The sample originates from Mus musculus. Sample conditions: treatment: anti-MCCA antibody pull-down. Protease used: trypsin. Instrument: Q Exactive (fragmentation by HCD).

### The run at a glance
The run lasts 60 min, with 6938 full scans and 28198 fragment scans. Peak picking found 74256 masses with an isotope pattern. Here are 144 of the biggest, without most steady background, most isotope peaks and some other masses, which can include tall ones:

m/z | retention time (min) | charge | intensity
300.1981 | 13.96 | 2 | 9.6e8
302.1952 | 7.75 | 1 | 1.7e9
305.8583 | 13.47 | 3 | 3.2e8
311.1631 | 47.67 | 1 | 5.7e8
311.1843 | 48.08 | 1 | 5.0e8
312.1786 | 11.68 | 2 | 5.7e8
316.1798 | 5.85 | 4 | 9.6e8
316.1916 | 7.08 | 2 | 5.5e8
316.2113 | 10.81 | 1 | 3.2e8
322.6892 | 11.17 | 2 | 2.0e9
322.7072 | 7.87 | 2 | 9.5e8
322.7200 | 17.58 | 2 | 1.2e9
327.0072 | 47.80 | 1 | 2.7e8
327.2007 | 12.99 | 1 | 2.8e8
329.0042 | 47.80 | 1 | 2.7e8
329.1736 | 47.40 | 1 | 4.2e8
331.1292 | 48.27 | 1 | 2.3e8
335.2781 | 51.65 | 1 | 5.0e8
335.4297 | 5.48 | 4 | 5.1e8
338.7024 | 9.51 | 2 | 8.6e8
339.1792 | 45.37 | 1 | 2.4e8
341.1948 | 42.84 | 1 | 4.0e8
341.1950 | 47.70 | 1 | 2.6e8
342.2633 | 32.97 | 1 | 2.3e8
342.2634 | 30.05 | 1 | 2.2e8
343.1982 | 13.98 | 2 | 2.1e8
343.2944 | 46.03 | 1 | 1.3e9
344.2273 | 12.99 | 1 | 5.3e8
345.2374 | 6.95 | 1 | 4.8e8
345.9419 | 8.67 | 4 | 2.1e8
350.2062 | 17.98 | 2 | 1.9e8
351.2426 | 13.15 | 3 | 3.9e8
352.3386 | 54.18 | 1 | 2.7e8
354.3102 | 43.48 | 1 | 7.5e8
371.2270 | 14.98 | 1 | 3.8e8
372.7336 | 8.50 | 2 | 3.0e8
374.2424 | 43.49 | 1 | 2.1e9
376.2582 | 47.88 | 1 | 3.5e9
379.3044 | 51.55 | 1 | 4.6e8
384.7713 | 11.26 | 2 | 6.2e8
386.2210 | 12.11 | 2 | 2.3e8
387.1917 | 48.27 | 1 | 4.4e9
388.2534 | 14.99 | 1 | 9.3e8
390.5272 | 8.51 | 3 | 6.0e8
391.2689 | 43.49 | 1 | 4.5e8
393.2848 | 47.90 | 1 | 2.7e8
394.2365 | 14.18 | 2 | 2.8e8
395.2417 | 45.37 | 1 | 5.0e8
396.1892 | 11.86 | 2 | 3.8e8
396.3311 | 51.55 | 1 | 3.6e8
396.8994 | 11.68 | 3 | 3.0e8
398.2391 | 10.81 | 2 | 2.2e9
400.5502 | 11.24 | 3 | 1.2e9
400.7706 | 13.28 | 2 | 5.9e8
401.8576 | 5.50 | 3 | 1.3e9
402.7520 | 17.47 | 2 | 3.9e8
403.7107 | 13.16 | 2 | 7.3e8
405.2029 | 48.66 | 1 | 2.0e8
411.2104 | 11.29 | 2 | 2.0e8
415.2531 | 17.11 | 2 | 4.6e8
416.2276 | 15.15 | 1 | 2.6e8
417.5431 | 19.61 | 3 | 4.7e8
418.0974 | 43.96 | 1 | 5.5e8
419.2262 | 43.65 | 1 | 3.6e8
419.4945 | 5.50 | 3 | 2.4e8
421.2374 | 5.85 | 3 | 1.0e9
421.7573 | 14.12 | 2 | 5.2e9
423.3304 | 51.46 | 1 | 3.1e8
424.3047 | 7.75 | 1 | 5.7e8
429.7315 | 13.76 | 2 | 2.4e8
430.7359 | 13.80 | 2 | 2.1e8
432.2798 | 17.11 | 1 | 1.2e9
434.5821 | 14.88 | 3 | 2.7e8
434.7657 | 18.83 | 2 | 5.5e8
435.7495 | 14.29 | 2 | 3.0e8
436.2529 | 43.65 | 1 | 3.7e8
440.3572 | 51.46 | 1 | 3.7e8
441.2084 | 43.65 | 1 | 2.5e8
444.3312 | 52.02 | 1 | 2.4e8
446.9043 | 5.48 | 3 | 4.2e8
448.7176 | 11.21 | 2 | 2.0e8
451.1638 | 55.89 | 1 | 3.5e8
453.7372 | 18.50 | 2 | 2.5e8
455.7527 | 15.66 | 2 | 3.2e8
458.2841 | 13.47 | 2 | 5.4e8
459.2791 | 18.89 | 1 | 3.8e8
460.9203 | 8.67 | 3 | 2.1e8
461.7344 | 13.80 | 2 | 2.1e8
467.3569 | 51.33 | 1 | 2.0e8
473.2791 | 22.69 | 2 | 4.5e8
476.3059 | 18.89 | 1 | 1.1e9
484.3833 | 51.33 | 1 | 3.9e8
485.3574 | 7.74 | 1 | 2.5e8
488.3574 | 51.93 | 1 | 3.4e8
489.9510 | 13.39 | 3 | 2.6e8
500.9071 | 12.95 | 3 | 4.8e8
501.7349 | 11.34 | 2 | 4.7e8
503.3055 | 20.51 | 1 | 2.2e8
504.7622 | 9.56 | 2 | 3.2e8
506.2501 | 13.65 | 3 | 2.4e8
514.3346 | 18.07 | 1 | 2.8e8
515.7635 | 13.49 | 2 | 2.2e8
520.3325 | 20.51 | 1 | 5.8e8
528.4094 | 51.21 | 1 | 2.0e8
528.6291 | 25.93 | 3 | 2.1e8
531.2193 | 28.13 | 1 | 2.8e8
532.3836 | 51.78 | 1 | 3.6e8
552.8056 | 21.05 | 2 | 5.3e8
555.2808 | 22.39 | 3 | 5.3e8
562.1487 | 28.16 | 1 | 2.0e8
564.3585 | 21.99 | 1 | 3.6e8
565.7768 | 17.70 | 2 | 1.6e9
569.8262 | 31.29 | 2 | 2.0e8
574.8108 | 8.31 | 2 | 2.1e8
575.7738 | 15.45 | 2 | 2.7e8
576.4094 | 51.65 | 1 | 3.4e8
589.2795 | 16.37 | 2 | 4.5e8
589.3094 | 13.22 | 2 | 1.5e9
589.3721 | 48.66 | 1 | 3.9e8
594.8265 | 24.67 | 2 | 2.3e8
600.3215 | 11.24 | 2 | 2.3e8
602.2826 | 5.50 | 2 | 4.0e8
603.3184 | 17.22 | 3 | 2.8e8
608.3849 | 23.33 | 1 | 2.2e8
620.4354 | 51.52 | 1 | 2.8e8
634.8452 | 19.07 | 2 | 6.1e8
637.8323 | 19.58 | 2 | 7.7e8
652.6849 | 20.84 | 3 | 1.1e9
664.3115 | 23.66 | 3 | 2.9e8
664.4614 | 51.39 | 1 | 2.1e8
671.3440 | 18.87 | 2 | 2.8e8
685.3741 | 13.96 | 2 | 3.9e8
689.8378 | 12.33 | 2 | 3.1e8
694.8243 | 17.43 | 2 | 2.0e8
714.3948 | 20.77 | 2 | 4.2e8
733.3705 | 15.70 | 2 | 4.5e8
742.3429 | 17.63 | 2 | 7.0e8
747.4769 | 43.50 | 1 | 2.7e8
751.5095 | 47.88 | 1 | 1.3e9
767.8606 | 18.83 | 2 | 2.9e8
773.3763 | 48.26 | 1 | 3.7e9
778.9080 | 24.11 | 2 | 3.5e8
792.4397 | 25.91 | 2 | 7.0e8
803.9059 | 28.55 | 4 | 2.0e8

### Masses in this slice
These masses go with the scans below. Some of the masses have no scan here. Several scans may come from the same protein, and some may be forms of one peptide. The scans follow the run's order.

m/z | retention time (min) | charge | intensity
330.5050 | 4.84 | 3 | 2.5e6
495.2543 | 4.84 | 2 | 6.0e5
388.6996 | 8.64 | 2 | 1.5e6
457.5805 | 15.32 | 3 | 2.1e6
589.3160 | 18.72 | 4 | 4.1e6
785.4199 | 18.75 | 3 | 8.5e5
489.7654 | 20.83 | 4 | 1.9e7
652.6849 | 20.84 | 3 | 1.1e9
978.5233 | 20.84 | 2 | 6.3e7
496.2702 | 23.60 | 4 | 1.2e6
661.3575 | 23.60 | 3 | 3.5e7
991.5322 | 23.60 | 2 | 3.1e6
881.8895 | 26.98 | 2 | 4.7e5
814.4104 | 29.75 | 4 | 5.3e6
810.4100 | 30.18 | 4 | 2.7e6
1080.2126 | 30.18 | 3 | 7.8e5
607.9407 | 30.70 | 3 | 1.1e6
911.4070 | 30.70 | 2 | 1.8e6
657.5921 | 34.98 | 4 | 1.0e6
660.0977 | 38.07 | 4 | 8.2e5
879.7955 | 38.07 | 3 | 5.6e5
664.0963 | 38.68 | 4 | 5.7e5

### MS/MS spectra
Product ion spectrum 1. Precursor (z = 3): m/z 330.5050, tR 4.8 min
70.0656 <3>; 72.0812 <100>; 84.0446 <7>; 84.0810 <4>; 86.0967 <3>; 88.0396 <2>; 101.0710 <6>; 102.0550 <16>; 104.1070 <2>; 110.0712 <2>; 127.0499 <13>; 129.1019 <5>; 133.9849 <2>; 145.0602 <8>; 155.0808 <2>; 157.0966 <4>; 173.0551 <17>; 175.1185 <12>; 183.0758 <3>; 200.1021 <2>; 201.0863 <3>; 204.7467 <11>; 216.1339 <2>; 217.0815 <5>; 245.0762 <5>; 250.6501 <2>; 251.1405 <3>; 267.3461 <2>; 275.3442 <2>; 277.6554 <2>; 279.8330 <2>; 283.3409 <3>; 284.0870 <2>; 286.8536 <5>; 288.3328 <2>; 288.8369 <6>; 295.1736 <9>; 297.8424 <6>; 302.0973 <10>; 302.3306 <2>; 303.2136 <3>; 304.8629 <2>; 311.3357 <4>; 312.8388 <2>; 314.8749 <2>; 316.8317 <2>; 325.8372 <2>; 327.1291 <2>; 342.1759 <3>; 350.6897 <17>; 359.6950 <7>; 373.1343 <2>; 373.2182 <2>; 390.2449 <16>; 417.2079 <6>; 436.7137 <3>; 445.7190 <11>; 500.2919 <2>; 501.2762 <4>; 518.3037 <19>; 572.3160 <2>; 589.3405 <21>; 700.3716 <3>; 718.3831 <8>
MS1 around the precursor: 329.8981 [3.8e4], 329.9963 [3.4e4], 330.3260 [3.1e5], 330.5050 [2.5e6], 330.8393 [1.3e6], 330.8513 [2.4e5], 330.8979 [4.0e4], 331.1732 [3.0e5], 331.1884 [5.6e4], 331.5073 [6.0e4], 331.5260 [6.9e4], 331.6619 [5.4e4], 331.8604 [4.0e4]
Explained peaks: 175.1185: y1+ +R; 303.2136: y2+ +K; 390.2449: y3+ +S; 518.3037: y4+ +Q; 589.3405: y5+ +A; 295.1736: y5++; 718.3831: y6+ +E; 359.6950: y6++; 417.2079: y7++ +D; 445.7190: y8++ +G; 157.0966: b2+ +VG; 373.2182: y3-NH3+; 500.2919: y4-H2O+; 501.2762: y4-NH3+; 250.6501: y4-H2O++; 251.1405: y4-NH3++; 572.3160: y5-NH3+; 700.3716: y6-H2O+; 350.6897: y6-H2O++; 436.7137: y8-H2O++; 129.1019: a2+; 145.0602: int(GD-CO); 173.0551: int(GD); 183.0758: int(EA-H2O); 200.1021: int(AQ); 201.0863: int(EA); 216.1339: int(SK); 217.0815: int(DE-CO); 245.0762: int(DE); 284.0870: int(GDE-H2O); 302.0973: int(GDE); 373.1343: int(GDEA); 72.0812: imm. V; 84.0446: imm. E-H2O; 84.0810: imm. K-NH3; 88.0396: imm. D; 101.0710: imm. Q; 102.0550: imm. E
Rank 1: VGDEAQSKR
Est. probability: 99%

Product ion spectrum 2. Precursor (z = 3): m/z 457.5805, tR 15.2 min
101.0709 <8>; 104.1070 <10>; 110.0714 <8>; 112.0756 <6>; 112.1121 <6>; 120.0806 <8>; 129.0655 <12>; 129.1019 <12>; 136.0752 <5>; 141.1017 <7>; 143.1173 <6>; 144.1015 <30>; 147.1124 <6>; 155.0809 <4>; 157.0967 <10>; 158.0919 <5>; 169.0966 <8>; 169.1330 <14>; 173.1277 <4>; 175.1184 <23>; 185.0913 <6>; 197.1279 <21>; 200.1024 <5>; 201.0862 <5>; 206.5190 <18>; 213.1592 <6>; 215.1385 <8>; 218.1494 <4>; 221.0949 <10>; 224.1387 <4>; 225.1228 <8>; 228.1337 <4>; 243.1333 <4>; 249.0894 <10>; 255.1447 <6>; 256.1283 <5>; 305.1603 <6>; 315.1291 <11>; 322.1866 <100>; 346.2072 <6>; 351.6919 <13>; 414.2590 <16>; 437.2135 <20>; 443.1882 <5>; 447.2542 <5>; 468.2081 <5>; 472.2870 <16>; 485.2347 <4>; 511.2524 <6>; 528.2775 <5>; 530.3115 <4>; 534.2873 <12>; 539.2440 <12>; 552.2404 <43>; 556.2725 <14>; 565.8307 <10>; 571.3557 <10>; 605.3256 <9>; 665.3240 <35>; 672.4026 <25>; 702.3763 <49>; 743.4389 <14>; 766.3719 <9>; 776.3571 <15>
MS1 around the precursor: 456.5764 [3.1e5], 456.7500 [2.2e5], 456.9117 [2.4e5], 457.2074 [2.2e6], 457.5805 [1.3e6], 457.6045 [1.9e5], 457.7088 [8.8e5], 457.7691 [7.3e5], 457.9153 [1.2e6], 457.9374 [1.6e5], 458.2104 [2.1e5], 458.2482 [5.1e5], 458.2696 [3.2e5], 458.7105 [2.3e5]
Explained peaks: 147.1124: y1+ +K; 218.1494: y2+ +A; 346.2072: y4+ +GA; 447.2542: y5+ +T; 534.2873: y6+ +S; 605.3256: y7+ +A; 702.3763: y8+ +P; 351.6919: y8++; 129.0655: b2+ +GA; 200.1024: b3+ +A; 443.1882: b5+ +Q[+0.9840]N; 556.2725: b6+ +I; 129.1019: y1-H2O+; 539.2440: b6-NH3+; 101.0709: a2+; 528.2775: a6+; 256.1283: int(PAS); 315.1291: int(AQ[+0.9840]N); 485.2347: int(PASTGA)
Rank 1: GAAQ[+0.9840]NIIPASTGAAK
Est. probability: 55%
Not ruled out: GAAQN[+0.9840]IIPASTGAAK, probability 40%
Localization is not certain.

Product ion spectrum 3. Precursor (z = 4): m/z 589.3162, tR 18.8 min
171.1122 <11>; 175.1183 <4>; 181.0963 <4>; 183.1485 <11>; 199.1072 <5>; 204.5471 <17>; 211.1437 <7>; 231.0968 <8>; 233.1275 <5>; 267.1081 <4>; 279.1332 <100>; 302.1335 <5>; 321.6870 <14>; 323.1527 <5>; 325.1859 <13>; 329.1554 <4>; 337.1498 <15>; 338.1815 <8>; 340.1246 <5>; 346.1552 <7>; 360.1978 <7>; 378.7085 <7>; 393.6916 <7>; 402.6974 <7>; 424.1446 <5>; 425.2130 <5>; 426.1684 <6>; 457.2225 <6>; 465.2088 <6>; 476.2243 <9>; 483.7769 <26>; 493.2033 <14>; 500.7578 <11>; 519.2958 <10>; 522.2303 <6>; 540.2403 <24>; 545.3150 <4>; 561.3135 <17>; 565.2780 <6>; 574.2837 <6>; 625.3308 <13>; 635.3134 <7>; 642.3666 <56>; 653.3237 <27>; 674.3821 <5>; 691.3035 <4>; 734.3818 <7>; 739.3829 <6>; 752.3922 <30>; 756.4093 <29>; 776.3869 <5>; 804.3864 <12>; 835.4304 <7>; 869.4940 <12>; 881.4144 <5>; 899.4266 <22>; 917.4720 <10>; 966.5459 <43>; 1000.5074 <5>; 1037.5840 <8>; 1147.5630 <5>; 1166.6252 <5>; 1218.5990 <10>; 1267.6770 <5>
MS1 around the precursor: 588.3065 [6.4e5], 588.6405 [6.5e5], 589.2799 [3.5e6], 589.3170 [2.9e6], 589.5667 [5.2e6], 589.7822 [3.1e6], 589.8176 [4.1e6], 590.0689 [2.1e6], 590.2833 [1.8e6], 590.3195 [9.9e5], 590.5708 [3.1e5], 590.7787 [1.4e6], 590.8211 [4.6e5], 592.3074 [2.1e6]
Explained peaks: 175.1183: y1+ +R; 360.1978: y3+ +AN; 545.3150: y4+ +K[+57.0215]; 642.3666: y5+ +P; 321.6870: y5++; 756.4093: y6+ +N; 378.7085: y6++; 869.4940: y7+ +L; 966.5459: y8+ +P; 483.7769: y8++; 1037.5840: y9+ +A; 519.2958: y9++; 1166.6252: y10+ +E; 1267.6770: y11+ +T; 752.3922: y20+++; 171.1122: b2+ +VA; 739.3829: y6-NH3+; 323.1527: b6-H2O++; 734.3818: b14-H2O++; 302.1335: int(TEA); 325.1859: int(PLN); 465.2088: int(EHPT); 493.2033: int(PEEH); 691.3035: int(PEEHPT)
Rank 1: VAPEEHPTLLTEAPLNPK[+57.0215]ANR
Est. probability: 90%

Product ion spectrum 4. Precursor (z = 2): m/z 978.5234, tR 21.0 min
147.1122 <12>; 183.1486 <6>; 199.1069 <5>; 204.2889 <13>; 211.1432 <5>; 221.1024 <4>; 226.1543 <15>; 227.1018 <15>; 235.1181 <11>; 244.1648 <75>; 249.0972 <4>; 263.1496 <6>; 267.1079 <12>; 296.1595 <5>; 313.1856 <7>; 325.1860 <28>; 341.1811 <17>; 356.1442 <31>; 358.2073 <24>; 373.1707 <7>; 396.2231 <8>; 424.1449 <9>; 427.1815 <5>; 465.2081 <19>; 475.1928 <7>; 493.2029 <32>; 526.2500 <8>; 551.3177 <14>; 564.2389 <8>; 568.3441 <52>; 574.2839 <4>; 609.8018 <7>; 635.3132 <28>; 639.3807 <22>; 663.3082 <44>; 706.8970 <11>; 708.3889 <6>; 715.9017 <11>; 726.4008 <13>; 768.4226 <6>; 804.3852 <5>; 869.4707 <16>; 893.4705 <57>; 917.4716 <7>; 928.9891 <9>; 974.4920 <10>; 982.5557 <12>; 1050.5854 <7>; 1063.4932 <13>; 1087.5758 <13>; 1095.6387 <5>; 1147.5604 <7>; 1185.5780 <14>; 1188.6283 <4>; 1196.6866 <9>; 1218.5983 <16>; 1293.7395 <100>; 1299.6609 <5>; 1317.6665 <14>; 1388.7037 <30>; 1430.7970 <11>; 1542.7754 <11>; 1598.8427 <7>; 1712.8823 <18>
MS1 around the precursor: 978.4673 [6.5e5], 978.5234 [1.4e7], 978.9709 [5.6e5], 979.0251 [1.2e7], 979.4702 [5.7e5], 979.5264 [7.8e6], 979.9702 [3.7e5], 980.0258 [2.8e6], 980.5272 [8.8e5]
Against scan 3, this peptide measures about 398.20 Da lighter. Shifted by that mass: scan 3's y4+ to 147.1122 (y1+ here), y5+ to 244.1648 (y2+ here), y6+ to 358.2073 (y3+ here), y8+ to 568.3441 (y5+ here), y9+ to 639.3807 (y6+ here).
Explained peaks: 147.1122: y1+ +K; 244.1648: y2+ +P; 358.2073: y3+ +N; 568.3441: y5+ +PL; 639.3807: y6+ +A; 768.4226: y7+ +E; 869.4707: y8+ +T; 982.5557: y9+ +L; 1095.6387: y10+ +L; 1196.6866: y11+ +T; 1293.7395: y12+ +P; 1430.7970: y13+ +H; 715.9017: y13++; 893.4705: y16++ +PEE; 928.9891: y17++ +A; 526.2500: b5+; 663.3082: b6+ +H; 974.4920: b9+ +PTL; 1087.5758: b10+ +L; 1188.6283: b11+ +T; 1317.6665: b12+ +E; 1388.7037: b13+ +A; 1598.8427: b15+ +PL; 1712.8823: b16+ +N; 226.1543: y2-H2O+; 341.1811: y3-NH3+; 551.3177: y5-NH3+; 706.8970: y13-H2O++; 1299.6609: b12-H2O+; 635.3132: a6+; 183.1486: int(PL-CO); 199.1069: int(PT); 211.1432: int(PL); 227.1018: int(PE); 235.1181: int(HP); 249.0972: int(EH-H2O); 267.1079: int(EH); 325.1860: int(PLN); 356.1442: int(PEE); 396.2231: int(APLN); 427.1815: int(APEE); 465.2081: int(EHPT); 493.2029: int(PEEH)
Rank 1: VAPEEHPTLLTEAPLNPK
Est. probability: 99%

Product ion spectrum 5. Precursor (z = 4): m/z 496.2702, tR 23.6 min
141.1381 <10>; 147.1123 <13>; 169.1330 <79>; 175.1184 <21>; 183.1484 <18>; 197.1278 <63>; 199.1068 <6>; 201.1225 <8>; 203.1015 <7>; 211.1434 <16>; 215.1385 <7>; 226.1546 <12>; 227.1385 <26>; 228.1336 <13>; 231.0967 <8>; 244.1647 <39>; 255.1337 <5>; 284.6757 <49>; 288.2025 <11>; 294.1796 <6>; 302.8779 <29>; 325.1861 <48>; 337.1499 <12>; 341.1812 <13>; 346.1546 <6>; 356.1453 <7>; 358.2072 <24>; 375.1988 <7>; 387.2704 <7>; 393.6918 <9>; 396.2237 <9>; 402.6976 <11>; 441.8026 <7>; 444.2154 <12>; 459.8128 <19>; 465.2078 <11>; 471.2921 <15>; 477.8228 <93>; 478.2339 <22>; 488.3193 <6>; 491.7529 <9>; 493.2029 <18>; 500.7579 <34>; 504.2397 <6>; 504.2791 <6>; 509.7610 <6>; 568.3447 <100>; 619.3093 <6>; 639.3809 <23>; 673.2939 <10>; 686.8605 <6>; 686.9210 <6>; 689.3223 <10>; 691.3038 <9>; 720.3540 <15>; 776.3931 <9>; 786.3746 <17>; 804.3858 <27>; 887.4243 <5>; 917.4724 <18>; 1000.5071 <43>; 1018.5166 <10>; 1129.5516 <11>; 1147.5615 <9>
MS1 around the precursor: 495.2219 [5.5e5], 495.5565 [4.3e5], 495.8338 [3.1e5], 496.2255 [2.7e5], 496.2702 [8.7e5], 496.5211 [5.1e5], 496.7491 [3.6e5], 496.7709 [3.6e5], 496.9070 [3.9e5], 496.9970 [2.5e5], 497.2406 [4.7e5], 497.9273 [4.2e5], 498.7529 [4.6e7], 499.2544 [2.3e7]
Against scan 4, the neutral mass is about 26.02 Da heavier. Recurring here: that scan's y1+, y2+, y3+, y5+ and y6+. Shifted by that mass: that scan's b6+ to 689.3223, b9+ to 1000.5071.
Explained peaks: 147.1123: y1+ +K; 244.1647: y2+ +P; 358.2072: y3+ +N; 471.2921: y4+ +L; 568.3447: y5+ +P; 284.6757: y5++; 639.3809: y6+ +A; 197.1278: b2+ +[+26.0157]-VA; 294.1796: b3+ +P; 689.3223: b6+ +EEH; 786.3746: b7+ +P; 393.6918: b7++; 887.4243: b8+ +T; 444.2154: b8++; 1000.5071: b9+ +L; 500.7579: b9++; 226.1546: y2-H2O+; 227.1385: y2-NH3+; 341.1812: y3-NH3+; 491.7529: b9-H2O++; 169.1330: a2+; 183.1484: int(PL-CO); 199.1068: int(PT); 203.1015: int(TE-CO); 211.1434: int(PL); 215.1385: int(TL); 228.1336: int(LN); 231.0967: int(TE); 325.1861: int(PLN); 356.1453: int(PEE); 396.2237: int(APLN); 465.2078: int(EHPT); 493.2029: int(PEEH); 691.3038: int(PEEHPT)
Rank 1: [+26.0157]-VAPEEHPTLLTEAPLNPK
Est. probability: 90%

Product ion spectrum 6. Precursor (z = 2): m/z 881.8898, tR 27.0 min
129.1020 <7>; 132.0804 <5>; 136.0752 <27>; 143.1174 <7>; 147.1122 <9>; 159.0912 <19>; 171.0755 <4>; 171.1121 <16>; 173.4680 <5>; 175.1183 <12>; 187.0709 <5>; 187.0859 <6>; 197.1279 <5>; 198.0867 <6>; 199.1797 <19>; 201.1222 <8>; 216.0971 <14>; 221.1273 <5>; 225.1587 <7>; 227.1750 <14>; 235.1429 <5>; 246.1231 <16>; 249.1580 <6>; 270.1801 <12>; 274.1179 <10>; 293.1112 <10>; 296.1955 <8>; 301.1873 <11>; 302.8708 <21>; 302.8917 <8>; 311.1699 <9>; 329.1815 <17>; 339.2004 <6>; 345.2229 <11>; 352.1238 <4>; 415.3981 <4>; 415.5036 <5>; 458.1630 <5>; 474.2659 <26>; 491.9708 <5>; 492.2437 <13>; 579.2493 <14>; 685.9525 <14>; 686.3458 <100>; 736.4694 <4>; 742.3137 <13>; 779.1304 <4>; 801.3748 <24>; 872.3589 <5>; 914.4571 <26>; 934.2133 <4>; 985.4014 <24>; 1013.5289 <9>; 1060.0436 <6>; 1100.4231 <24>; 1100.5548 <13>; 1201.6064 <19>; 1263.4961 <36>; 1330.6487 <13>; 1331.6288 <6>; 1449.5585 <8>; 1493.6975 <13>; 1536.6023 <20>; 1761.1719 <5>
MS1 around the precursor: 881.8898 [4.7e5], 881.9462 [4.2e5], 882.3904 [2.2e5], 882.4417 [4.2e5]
Explained peaks: 175.1183: y1+ +R; 579.2493: y5+; 742.3137: y6+ +Y; 985.4014: y8+ +NE; 1100.4231: y9+ +D; 1263.4961: y10+ +Y; 1449.5585: y11+ +W; 1536.6023: y12+ +S; 227.1750: b2+ +LI; 296.1955: b3-H2O+; 199.1797: a2+; 136.0752: imm. Y; 159.0912: imm. W
Rank 1: LISWYDNEYGYSN[-17.0265]R
Est. probability: 70%
Not ruled out: none of these, probability 30%

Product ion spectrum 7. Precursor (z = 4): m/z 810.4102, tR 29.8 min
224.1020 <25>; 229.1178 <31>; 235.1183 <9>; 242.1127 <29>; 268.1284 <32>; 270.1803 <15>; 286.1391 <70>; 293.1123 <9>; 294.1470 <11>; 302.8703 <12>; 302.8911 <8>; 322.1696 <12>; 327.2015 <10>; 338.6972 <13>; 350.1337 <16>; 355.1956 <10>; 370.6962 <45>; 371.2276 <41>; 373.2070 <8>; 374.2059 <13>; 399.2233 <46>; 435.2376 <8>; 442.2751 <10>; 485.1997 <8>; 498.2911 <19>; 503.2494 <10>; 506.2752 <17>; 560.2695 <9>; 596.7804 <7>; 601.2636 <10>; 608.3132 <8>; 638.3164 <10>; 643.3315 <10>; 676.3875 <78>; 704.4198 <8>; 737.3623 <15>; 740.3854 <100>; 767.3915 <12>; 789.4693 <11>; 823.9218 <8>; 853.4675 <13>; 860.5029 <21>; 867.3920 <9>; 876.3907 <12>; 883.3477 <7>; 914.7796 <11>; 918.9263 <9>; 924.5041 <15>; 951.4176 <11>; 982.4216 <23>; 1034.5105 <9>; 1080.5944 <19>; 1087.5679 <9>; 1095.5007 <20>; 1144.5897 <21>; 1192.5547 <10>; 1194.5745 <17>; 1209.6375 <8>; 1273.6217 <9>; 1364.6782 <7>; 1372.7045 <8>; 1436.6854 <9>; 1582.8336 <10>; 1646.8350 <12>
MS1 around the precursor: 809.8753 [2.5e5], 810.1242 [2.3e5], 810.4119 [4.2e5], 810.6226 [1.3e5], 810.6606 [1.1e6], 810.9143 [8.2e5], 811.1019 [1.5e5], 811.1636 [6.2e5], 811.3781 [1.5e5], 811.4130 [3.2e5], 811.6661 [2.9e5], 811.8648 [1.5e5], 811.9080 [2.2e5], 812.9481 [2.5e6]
Explained peaks: 435.2376: y3+ +IM[+15.9949]R; 506.2752: y4+ +A; 643.3315: y5+ +H; 322.1696: y5++; 740.3854: y6+ +P; 370.6962: y6++; 853.4675: y7+ +L; 924.5041: y8+ +A; 1087.5679: y9+ +Y; 1144.5897: y10+ +G; 1273.6217: y11+ +E; 1436.6854: y12+ +Y; 1646.8350: y14+ +PI; 823.9218: y14++; 229.1178: b2+ +[+26.0157]-TT; 286.1391: b3+ +G; 399.2233: b4+ +I; 498.2911: b5+ +V; 442.2751: y4-CH4SO+; 676.3875: y6-CH4SO+; 338.6972: y6-CH4SO++; 789.4693: y7-CH4SO+; 860.5029: y8-CH4SO+; 1080.5944: y10-CH4SO+; 1209.6375: y11-CH4SO+; 1372.7045: y12-CH4SO+; 1582.8336: y14-CH4SO+; 268.1284: b3-H2O+; 371.2276: a4+; 235.1183: int(PH); 270.1803: int(GIV); 293.1123: int(YE); 350.1337: int(YEG); 374.2059: int(PIY); 503.2494: int(PIYE); 560.2695: int(PIYEG)
Rank 1: [+26.0157]-TTGIVLDSGDGVTHNVPIYEGYALPHAIM[+15.9949]R
Est. probability: 90%

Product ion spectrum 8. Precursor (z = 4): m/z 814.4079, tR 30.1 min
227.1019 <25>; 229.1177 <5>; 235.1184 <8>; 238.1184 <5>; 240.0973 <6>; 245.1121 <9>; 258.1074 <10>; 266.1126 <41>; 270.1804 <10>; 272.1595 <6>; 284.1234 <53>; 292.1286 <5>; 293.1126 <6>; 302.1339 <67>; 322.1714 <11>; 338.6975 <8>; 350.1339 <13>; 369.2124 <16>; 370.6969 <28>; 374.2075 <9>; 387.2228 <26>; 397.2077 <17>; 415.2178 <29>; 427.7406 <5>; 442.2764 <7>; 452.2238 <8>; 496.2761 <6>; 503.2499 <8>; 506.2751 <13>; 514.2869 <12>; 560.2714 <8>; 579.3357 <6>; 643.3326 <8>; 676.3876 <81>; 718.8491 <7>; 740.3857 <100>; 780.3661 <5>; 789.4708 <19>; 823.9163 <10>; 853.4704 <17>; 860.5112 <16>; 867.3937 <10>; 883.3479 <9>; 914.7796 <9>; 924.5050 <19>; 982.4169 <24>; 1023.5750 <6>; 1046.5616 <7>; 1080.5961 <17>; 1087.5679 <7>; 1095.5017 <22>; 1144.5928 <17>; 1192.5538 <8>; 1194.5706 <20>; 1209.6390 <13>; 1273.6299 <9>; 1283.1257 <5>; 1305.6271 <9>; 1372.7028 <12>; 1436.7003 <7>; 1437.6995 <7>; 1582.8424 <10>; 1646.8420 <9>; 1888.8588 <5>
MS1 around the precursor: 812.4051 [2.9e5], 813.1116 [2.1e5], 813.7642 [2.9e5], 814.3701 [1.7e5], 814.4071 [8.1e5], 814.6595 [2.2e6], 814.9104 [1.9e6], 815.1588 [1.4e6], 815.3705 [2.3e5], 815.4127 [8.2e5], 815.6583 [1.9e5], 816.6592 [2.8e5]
Explained peaks: 506.2751: y4+; 643.3326: y5+ +H; 322.1714: y5++; 740.3857: y6+ +P; 370.6969: y6++; 853.4704: y7+ +L; 924.5050: y8+ +A; 1087.5679: y9+ +Y; 1144.5928: y10+ +G; 1273.6299: y11+ +E; 1436.7003: y12+ +Y; 718.8491: y12++; 1646.8420: y14+ +PI; 823.9163: y14++; 245.1121: b2+ +[+42.0106]-TT; 302.1339: b3+ +G; 415.2178: b4+ +I; 514.2869: b5+ +V; 442.2764: y4-CH4SO+; 579.3357: y5-CH4SO+; 676.3876: y6-CH4SO+; 338.6975: y6-CH4SO++; 789.4708: y7-CH4SO+; 860.5112: y8-CH4SO+; 1023.5750: y9-CH4SO+; 1080.5961: y10-CH4SO+; 1209.6390: y11-CH4SO+; 1372.7028: y12-CH4SO+; 1582.8424: y14-CH4SO+; 1305.6271: y24-H2O++; 227.1019: b2-H2O+; 284.1234: b3-H2O+; 397.2077: b4-H2O+; 496.2761: b5-H2O+; 387.2228: a4+; 229.1177: int(LD); 235.1184: int(PH); 270.1804: int(GIV); 272.1595: int(TGI); 292.1286: int(GYA); 293.1126: int(YE); 350.1339: int(YEG); 374.2075: int(PIY); 452.2238: int(VTHN); 503.2499: int(PIYE); 560.2714: int(PIYEG); 1437.6995: y12+ isotope
Rank 1: [+42.0106]-TTGIVLDSGDGVTHNVPIYEGYALPHAIM[+15.9949]R
Est. probability: 40%
Not ruled out: none of these, probability 60%

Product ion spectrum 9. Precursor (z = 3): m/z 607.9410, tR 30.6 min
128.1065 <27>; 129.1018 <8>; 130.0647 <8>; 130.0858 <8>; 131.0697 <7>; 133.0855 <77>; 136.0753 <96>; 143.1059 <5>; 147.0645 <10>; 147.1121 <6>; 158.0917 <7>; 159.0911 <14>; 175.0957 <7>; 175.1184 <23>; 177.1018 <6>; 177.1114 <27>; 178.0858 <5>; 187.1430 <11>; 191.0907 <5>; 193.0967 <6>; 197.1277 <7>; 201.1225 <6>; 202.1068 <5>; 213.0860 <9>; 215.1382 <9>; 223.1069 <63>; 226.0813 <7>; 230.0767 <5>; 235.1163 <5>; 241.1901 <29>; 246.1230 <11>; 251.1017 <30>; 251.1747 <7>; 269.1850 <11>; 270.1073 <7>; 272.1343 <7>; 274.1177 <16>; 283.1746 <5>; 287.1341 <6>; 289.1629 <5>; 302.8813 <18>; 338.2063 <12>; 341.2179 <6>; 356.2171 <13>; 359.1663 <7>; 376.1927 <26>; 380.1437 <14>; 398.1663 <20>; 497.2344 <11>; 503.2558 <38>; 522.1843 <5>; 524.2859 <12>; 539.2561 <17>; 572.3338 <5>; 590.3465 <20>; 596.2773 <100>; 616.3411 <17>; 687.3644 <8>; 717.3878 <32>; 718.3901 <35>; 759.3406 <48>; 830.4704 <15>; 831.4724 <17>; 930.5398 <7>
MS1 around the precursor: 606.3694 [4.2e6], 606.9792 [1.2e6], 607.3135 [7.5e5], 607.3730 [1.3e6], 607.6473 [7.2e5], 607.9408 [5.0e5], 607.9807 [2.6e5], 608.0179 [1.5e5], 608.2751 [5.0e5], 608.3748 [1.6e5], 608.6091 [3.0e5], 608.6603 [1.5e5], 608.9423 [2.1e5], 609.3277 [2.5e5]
Explained peaks: 175.1184: y1+ +R; 289.1629: y2+ +N; 376.1927: y3+ +S; 539.2561: y4+ +Y; 596.2773: y5+ +G; 759.3406: y6+ +Y; 269.1850: b2+ +[+42.0106]-LI; 356.2171: b3+ +S; 158.0917: y1-NH3+; 272.1343: y2-NH3+; 359.1663: y3-NH3+; 251.1747: b2-H2O+; 338.2063: b3-H2O+; 524.2859: b4-H2O+; 128.1065: a1+; 241.1901: a2+; 201.1225: int(IS); 223.1069: int(YS-CO); 230.0767: int(DN); 246.1230: int(SW-CO); 251.1017: int(YS); 274.1177: int(SW); 522.1843: int(YDNE); 136.0753: imm. Y; 159.0911: imm. W
Rank 1: [+42.0106]-LISWYDNEYGYSNR
Est. probability: 85%
Not ruled out: none of these, probability 15%

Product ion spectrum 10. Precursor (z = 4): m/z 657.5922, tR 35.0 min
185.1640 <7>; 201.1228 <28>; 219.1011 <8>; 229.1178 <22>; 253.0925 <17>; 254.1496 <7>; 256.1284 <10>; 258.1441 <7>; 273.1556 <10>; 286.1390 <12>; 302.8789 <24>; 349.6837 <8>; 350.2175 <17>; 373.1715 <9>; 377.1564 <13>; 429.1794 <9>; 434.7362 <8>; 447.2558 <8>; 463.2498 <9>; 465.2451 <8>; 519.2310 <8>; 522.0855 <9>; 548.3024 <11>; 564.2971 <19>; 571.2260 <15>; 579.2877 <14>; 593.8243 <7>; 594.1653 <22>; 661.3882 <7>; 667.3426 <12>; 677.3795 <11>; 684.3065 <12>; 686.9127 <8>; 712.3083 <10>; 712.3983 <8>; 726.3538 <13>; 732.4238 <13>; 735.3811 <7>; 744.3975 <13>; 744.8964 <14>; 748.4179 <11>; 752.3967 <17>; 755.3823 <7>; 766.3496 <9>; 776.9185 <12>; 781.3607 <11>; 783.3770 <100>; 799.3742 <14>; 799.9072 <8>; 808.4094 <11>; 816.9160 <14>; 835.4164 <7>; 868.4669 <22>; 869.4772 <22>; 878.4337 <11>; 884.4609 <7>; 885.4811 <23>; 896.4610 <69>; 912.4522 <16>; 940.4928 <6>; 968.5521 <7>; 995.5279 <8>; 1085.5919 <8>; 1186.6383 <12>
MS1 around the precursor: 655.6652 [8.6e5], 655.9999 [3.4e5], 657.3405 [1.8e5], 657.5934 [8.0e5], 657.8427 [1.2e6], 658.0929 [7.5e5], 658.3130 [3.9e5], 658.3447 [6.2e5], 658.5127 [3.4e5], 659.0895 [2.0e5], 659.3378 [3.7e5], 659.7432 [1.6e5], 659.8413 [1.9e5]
Explained peaks: 447.2558: y4+; 548.3024: y5+ +T; 661.3882: y6+ +I; 732.4238: y7+ +A; 885.4811: y8+ +H[+15.9949]; 1085.5919: y10+ +TV; 1186.6383: y11+ +T; 593.8243: y11++; 667.3426: y12++ +M[+15.9949]; 752.3967: y14++ +GL; 816.9160: y15++ +E; 350.2175: b3+ +VIH; 465.2451: b4+ +D; 579.2877: b5+ +N; 726.3538: b6+ +F; 783.3770: b7+ +G; 896.4610: b8+ +I; 995.5279: b9+ +V; 258.1441: y2-NH3+; 808.4094: y15-NH3++; 766.3496: b7-NH3+; 185.1640: a2+; 755.3823: a7+; 868.4669: a8+; 201.1228: int(TV); 229.1178: int(VE); 253.0925: int(HD); 286.1390: int(VEG); 869.4772: a8+ isotope
Rank 1: VIHDNFGIVEGLM[+15.9949]TTVH[+15.9949]AITATQK
Est. probability: 55%
Not ruled out: none of these, probability 45%

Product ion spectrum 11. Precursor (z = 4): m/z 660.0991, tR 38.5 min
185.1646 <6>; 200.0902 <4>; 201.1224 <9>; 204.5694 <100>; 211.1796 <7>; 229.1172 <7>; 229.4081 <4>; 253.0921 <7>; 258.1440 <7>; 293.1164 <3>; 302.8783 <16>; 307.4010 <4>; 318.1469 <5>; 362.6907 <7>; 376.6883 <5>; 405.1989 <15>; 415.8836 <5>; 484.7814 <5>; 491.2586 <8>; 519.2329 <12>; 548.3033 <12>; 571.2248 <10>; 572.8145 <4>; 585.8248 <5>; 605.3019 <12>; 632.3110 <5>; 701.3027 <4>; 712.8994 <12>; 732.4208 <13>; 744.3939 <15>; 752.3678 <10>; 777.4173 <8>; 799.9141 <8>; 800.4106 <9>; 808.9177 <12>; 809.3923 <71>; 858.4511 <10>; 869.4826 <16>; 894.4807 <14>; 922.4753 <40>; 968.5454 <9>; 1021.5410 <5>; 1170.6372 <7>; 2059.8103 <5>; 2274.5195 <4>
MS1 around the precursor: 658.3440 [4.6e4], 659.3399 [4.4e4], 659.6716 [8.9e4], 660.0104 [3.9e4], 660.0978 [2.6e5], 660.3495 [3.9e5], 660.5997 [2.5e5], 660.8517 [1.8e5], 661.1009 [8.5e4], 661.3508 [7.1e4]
Explained peaks: 548.3033: y5+; 732.4208: y7+ +AI; 869.4826: y8+ +H; 968.5454: y9+ +V; 484.7814: y9++; 1170.6372: y11+ +TT; 585.8248: y11++; 744.3939: y14++ +GLM[+15.9949]; 808.9177: y15++ +E; 858.4511: y16++ +V; 800.4106: y22+++; 491.2586: b4+; 605.3019: b5+ +N; 752.3678: b6+ +F; 376.6883: b6++; 809.3923: b7+ +G; 405.1989: b7++; 922.4753: b8+ +I; 1021.5410: b9+ +V; 258.1440: y2-NH3+; 799.9141: y15-H2O++; 211.1796: a2+; 894.4807: a8+; 201.1224: int(TV); 229.1172: int(VE); 253.0921: int(HD); 318.1469: int(GLM[+15.9949])
Rank 1: [+26.0157]-VIHDNFGIVEGLM[+15.9949]TTVHAITATQK
Est. probability: 85%
Not ruled out: none of these, probability 15%

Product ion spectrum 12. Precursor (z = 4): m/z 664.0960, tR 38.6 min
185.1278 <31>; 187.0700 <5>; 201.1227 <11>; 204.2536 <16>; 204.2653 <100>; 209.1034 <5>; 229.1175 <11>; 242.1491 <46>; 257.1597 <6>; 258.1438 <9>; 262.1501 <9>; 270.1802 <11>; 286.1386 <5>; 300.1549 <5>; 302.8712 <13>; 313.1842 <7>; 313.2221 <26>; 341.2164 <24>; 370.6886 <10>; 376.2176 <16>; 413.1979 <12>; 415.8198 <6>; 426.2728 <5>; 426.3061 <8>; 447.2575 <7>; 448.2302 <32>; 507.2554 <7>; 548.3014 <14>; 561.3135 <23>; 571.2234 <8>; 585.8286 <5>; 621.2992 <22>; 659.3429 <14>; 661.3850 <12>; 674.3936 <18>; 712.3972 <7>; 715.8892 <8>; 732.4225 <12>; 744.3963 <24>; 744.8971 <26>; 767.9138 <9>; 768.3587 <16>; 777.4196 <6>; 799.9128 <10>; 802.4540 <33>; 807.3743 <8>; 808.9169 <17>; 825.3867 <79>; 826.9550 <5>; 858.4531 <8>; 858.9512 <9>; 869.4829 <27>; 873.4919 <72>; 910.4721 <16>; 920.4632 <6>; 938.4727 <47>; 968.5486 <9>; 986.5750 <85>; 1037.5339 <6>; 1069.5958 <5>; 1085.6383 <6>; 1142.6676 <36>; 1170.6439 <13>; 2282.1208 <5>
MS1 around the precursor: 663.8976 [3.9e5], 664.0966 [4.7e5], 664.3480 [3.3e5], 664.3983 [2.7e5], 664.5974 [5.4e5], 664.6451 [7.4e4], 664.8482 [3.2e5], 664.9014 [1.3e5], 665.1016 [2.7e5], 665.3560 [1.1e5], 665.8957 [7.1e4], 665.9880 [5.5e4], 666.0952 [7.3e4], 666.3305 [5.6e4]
Against scan 11, this peptide measures about 15.99 Da heavier. The peaks in common include that scan's y7+, y8+, y9+, y11+, y11++, y14++, y15++ and y16++. Shifted by that mass, divided by the ion's charge: that scan's b4+ to 507.2554, b5+ to 621.2992, b6+ to 768.3587, b7+ to 825.3867, b7++ to 413.1979.
Explained peaks: 376.2176: y3+ +TQK; 447.2575: y4+ +A; 548.3014: y5+ +T; 661.3850: y6+ +I; 732.4225: y7+ +A; 869.4829: y8+ +H; 968.5486: y9+ +V; 1069.5958: y10+ +T; 1170.6439: y11+ +T; 585.8286: y11++; 659.3429: y12++ +M[+15.9949]; 715.8892: y13++ +L; 744.3963: y14++ +G; 808.9169: y15++ +E; 858.4531: y16++ +V; 507.2554: b4+; 621.2992: b5+ +N; 768.3587: b6+ +F; 825.3867: b7+ +G; 413.1979: b7++; 938.4727: b8+ +I; 1037.5339: b9+ +V; 257.1597: y2-H2O+; 258.1438: y2-NH3+; 712.3972: y14-CH4SO++; 799.9128: y15-H2O++; 807.3743: b7-H2O+; 920.4632: b8-H2O+; 910.4721: a8+; 270.1802: int(GIV); 286.1386: int(VEG); 300.1549: int(EGL); 744.8971: y14++ isotope; 858.9512: y16++ isotope
Rank 1: [+42.0106]-VIHDNFGIVEGLM[+15.9949]TTVHAITATQK
Est. probability: 85%
Not ruled out: none of these, probability 15%

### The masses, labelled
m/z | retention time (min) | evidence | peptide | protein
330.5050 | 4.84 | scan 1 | VGDEAQSKR | Actc1 (or a close relative)
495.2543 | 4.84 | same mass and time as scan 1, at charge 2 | VGDEAQSKR | Actc1 (or a close relative)
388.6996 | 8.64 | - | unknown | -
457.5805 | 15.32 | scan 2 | GAAQ[+0.9840]NIIPASTGAAK (site uncertain) | Gapdh
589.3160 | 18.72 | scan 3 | VAPEEHPTLLTEAPLNPK[+57.0215]ANR | Actc1 (or a close relative)
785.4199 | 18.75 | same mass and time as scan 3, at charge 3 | VAPEEHPTLLTEAPLNPK[+57.0215]ANR | Actc1 (or a close relative)
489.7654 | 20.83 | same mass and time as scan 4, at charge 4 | VAPEEHPTLLTEAPLNPK | Actc1 (or a close relative)
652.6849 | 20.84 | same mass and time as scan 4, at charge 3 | VAPEEHPTLLTEAPLNPK | Actc1 (or a close relative)
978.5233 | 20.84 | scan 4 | VAPEEHPTLLTEAPLNPK | Actc1 (or a close relative)
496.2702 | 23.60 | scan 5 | [+26.0157]-VAPEEHPTLLTEAPLNPK | Actc1 (or a close relative)
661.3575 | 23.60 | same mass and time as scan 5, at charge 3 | [+26.0157]-VAPEEHPTLLTEAPLNPK | Actc1 (or a close relative)
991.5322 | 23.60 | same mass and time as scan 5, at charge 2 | [+26.0157]-VAPEEHPTLLTEAPLNPK | Actc1 (or a close relative)
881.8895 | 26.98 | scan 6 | LISWYDNEYGYSN[-17.0265]R (uncertain) | Gapdh, if the peptide is right
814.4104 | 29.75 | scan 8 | [+42.0106]-TTGIVLDSGDGVTHNVPIYEGYALPHAIM[+15.9949]R (only a guess) | Actc1 (or a close relative), if the peptide is right
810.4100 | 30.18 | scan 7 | [+26.0157]-TTGIVLDSGDGVTHNVPIYEGYALPHAIM[+15.9949]R | Actc1 (or a close relative)
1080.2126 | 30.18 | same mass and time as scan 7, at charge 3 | [+26.0157]-TTGIVLDSGDGVTHNVPIYEGYALPHAIM[+15.9949]R | Actc1 (or a close relative)
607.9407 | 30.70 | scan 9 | [+42.0106]-LISWYDNEYGYSNR | Gapdh
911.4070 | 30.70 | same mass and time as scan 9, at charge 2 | [+42.0106]-LISWYDNEYGYSNR | Gapdh
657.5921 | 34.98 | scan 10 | VIHDNFGIVEGLM[+15.9949]TTVH[+15.9949]AITATQK (uncertain) | Gapdh, if the peptide is right
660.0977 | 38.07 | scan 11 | [+26.0157]-VIHDNFGIVEGLM[+15.9949]TTVHAITATQK | Gapdh
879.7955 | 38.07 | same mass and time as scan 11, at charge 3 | [+26.0157]-VIHDNFGIVEGLM[+15.9949]TTVHAITATQK | Gapdh
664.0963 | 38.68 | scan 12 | [+42.0106]-VIHDNFGIVEGLM[+15.9949]TTVHAITATQK | Gapdh

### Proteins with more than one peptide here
- Scans 1, 3, 4, 5 and 7: 4 peptides of Actin, alpha cardiac muscle 1 (Actc1, P68033). These scans cover residues 56-64, 98-118 and 150-179 of its 377 residues. Each could also come from a close relative. Scan 8 may belong here too.
- Scans 2, 9, 11 and 12: 3 peptides of Glyceraldehyde-3-phosphate dehydrogenase (Gapdh, P16858). These scans cover residues 161-184, 199-213 and 308-321 of its 333 residues. Scans 6 and 10 may belong here too.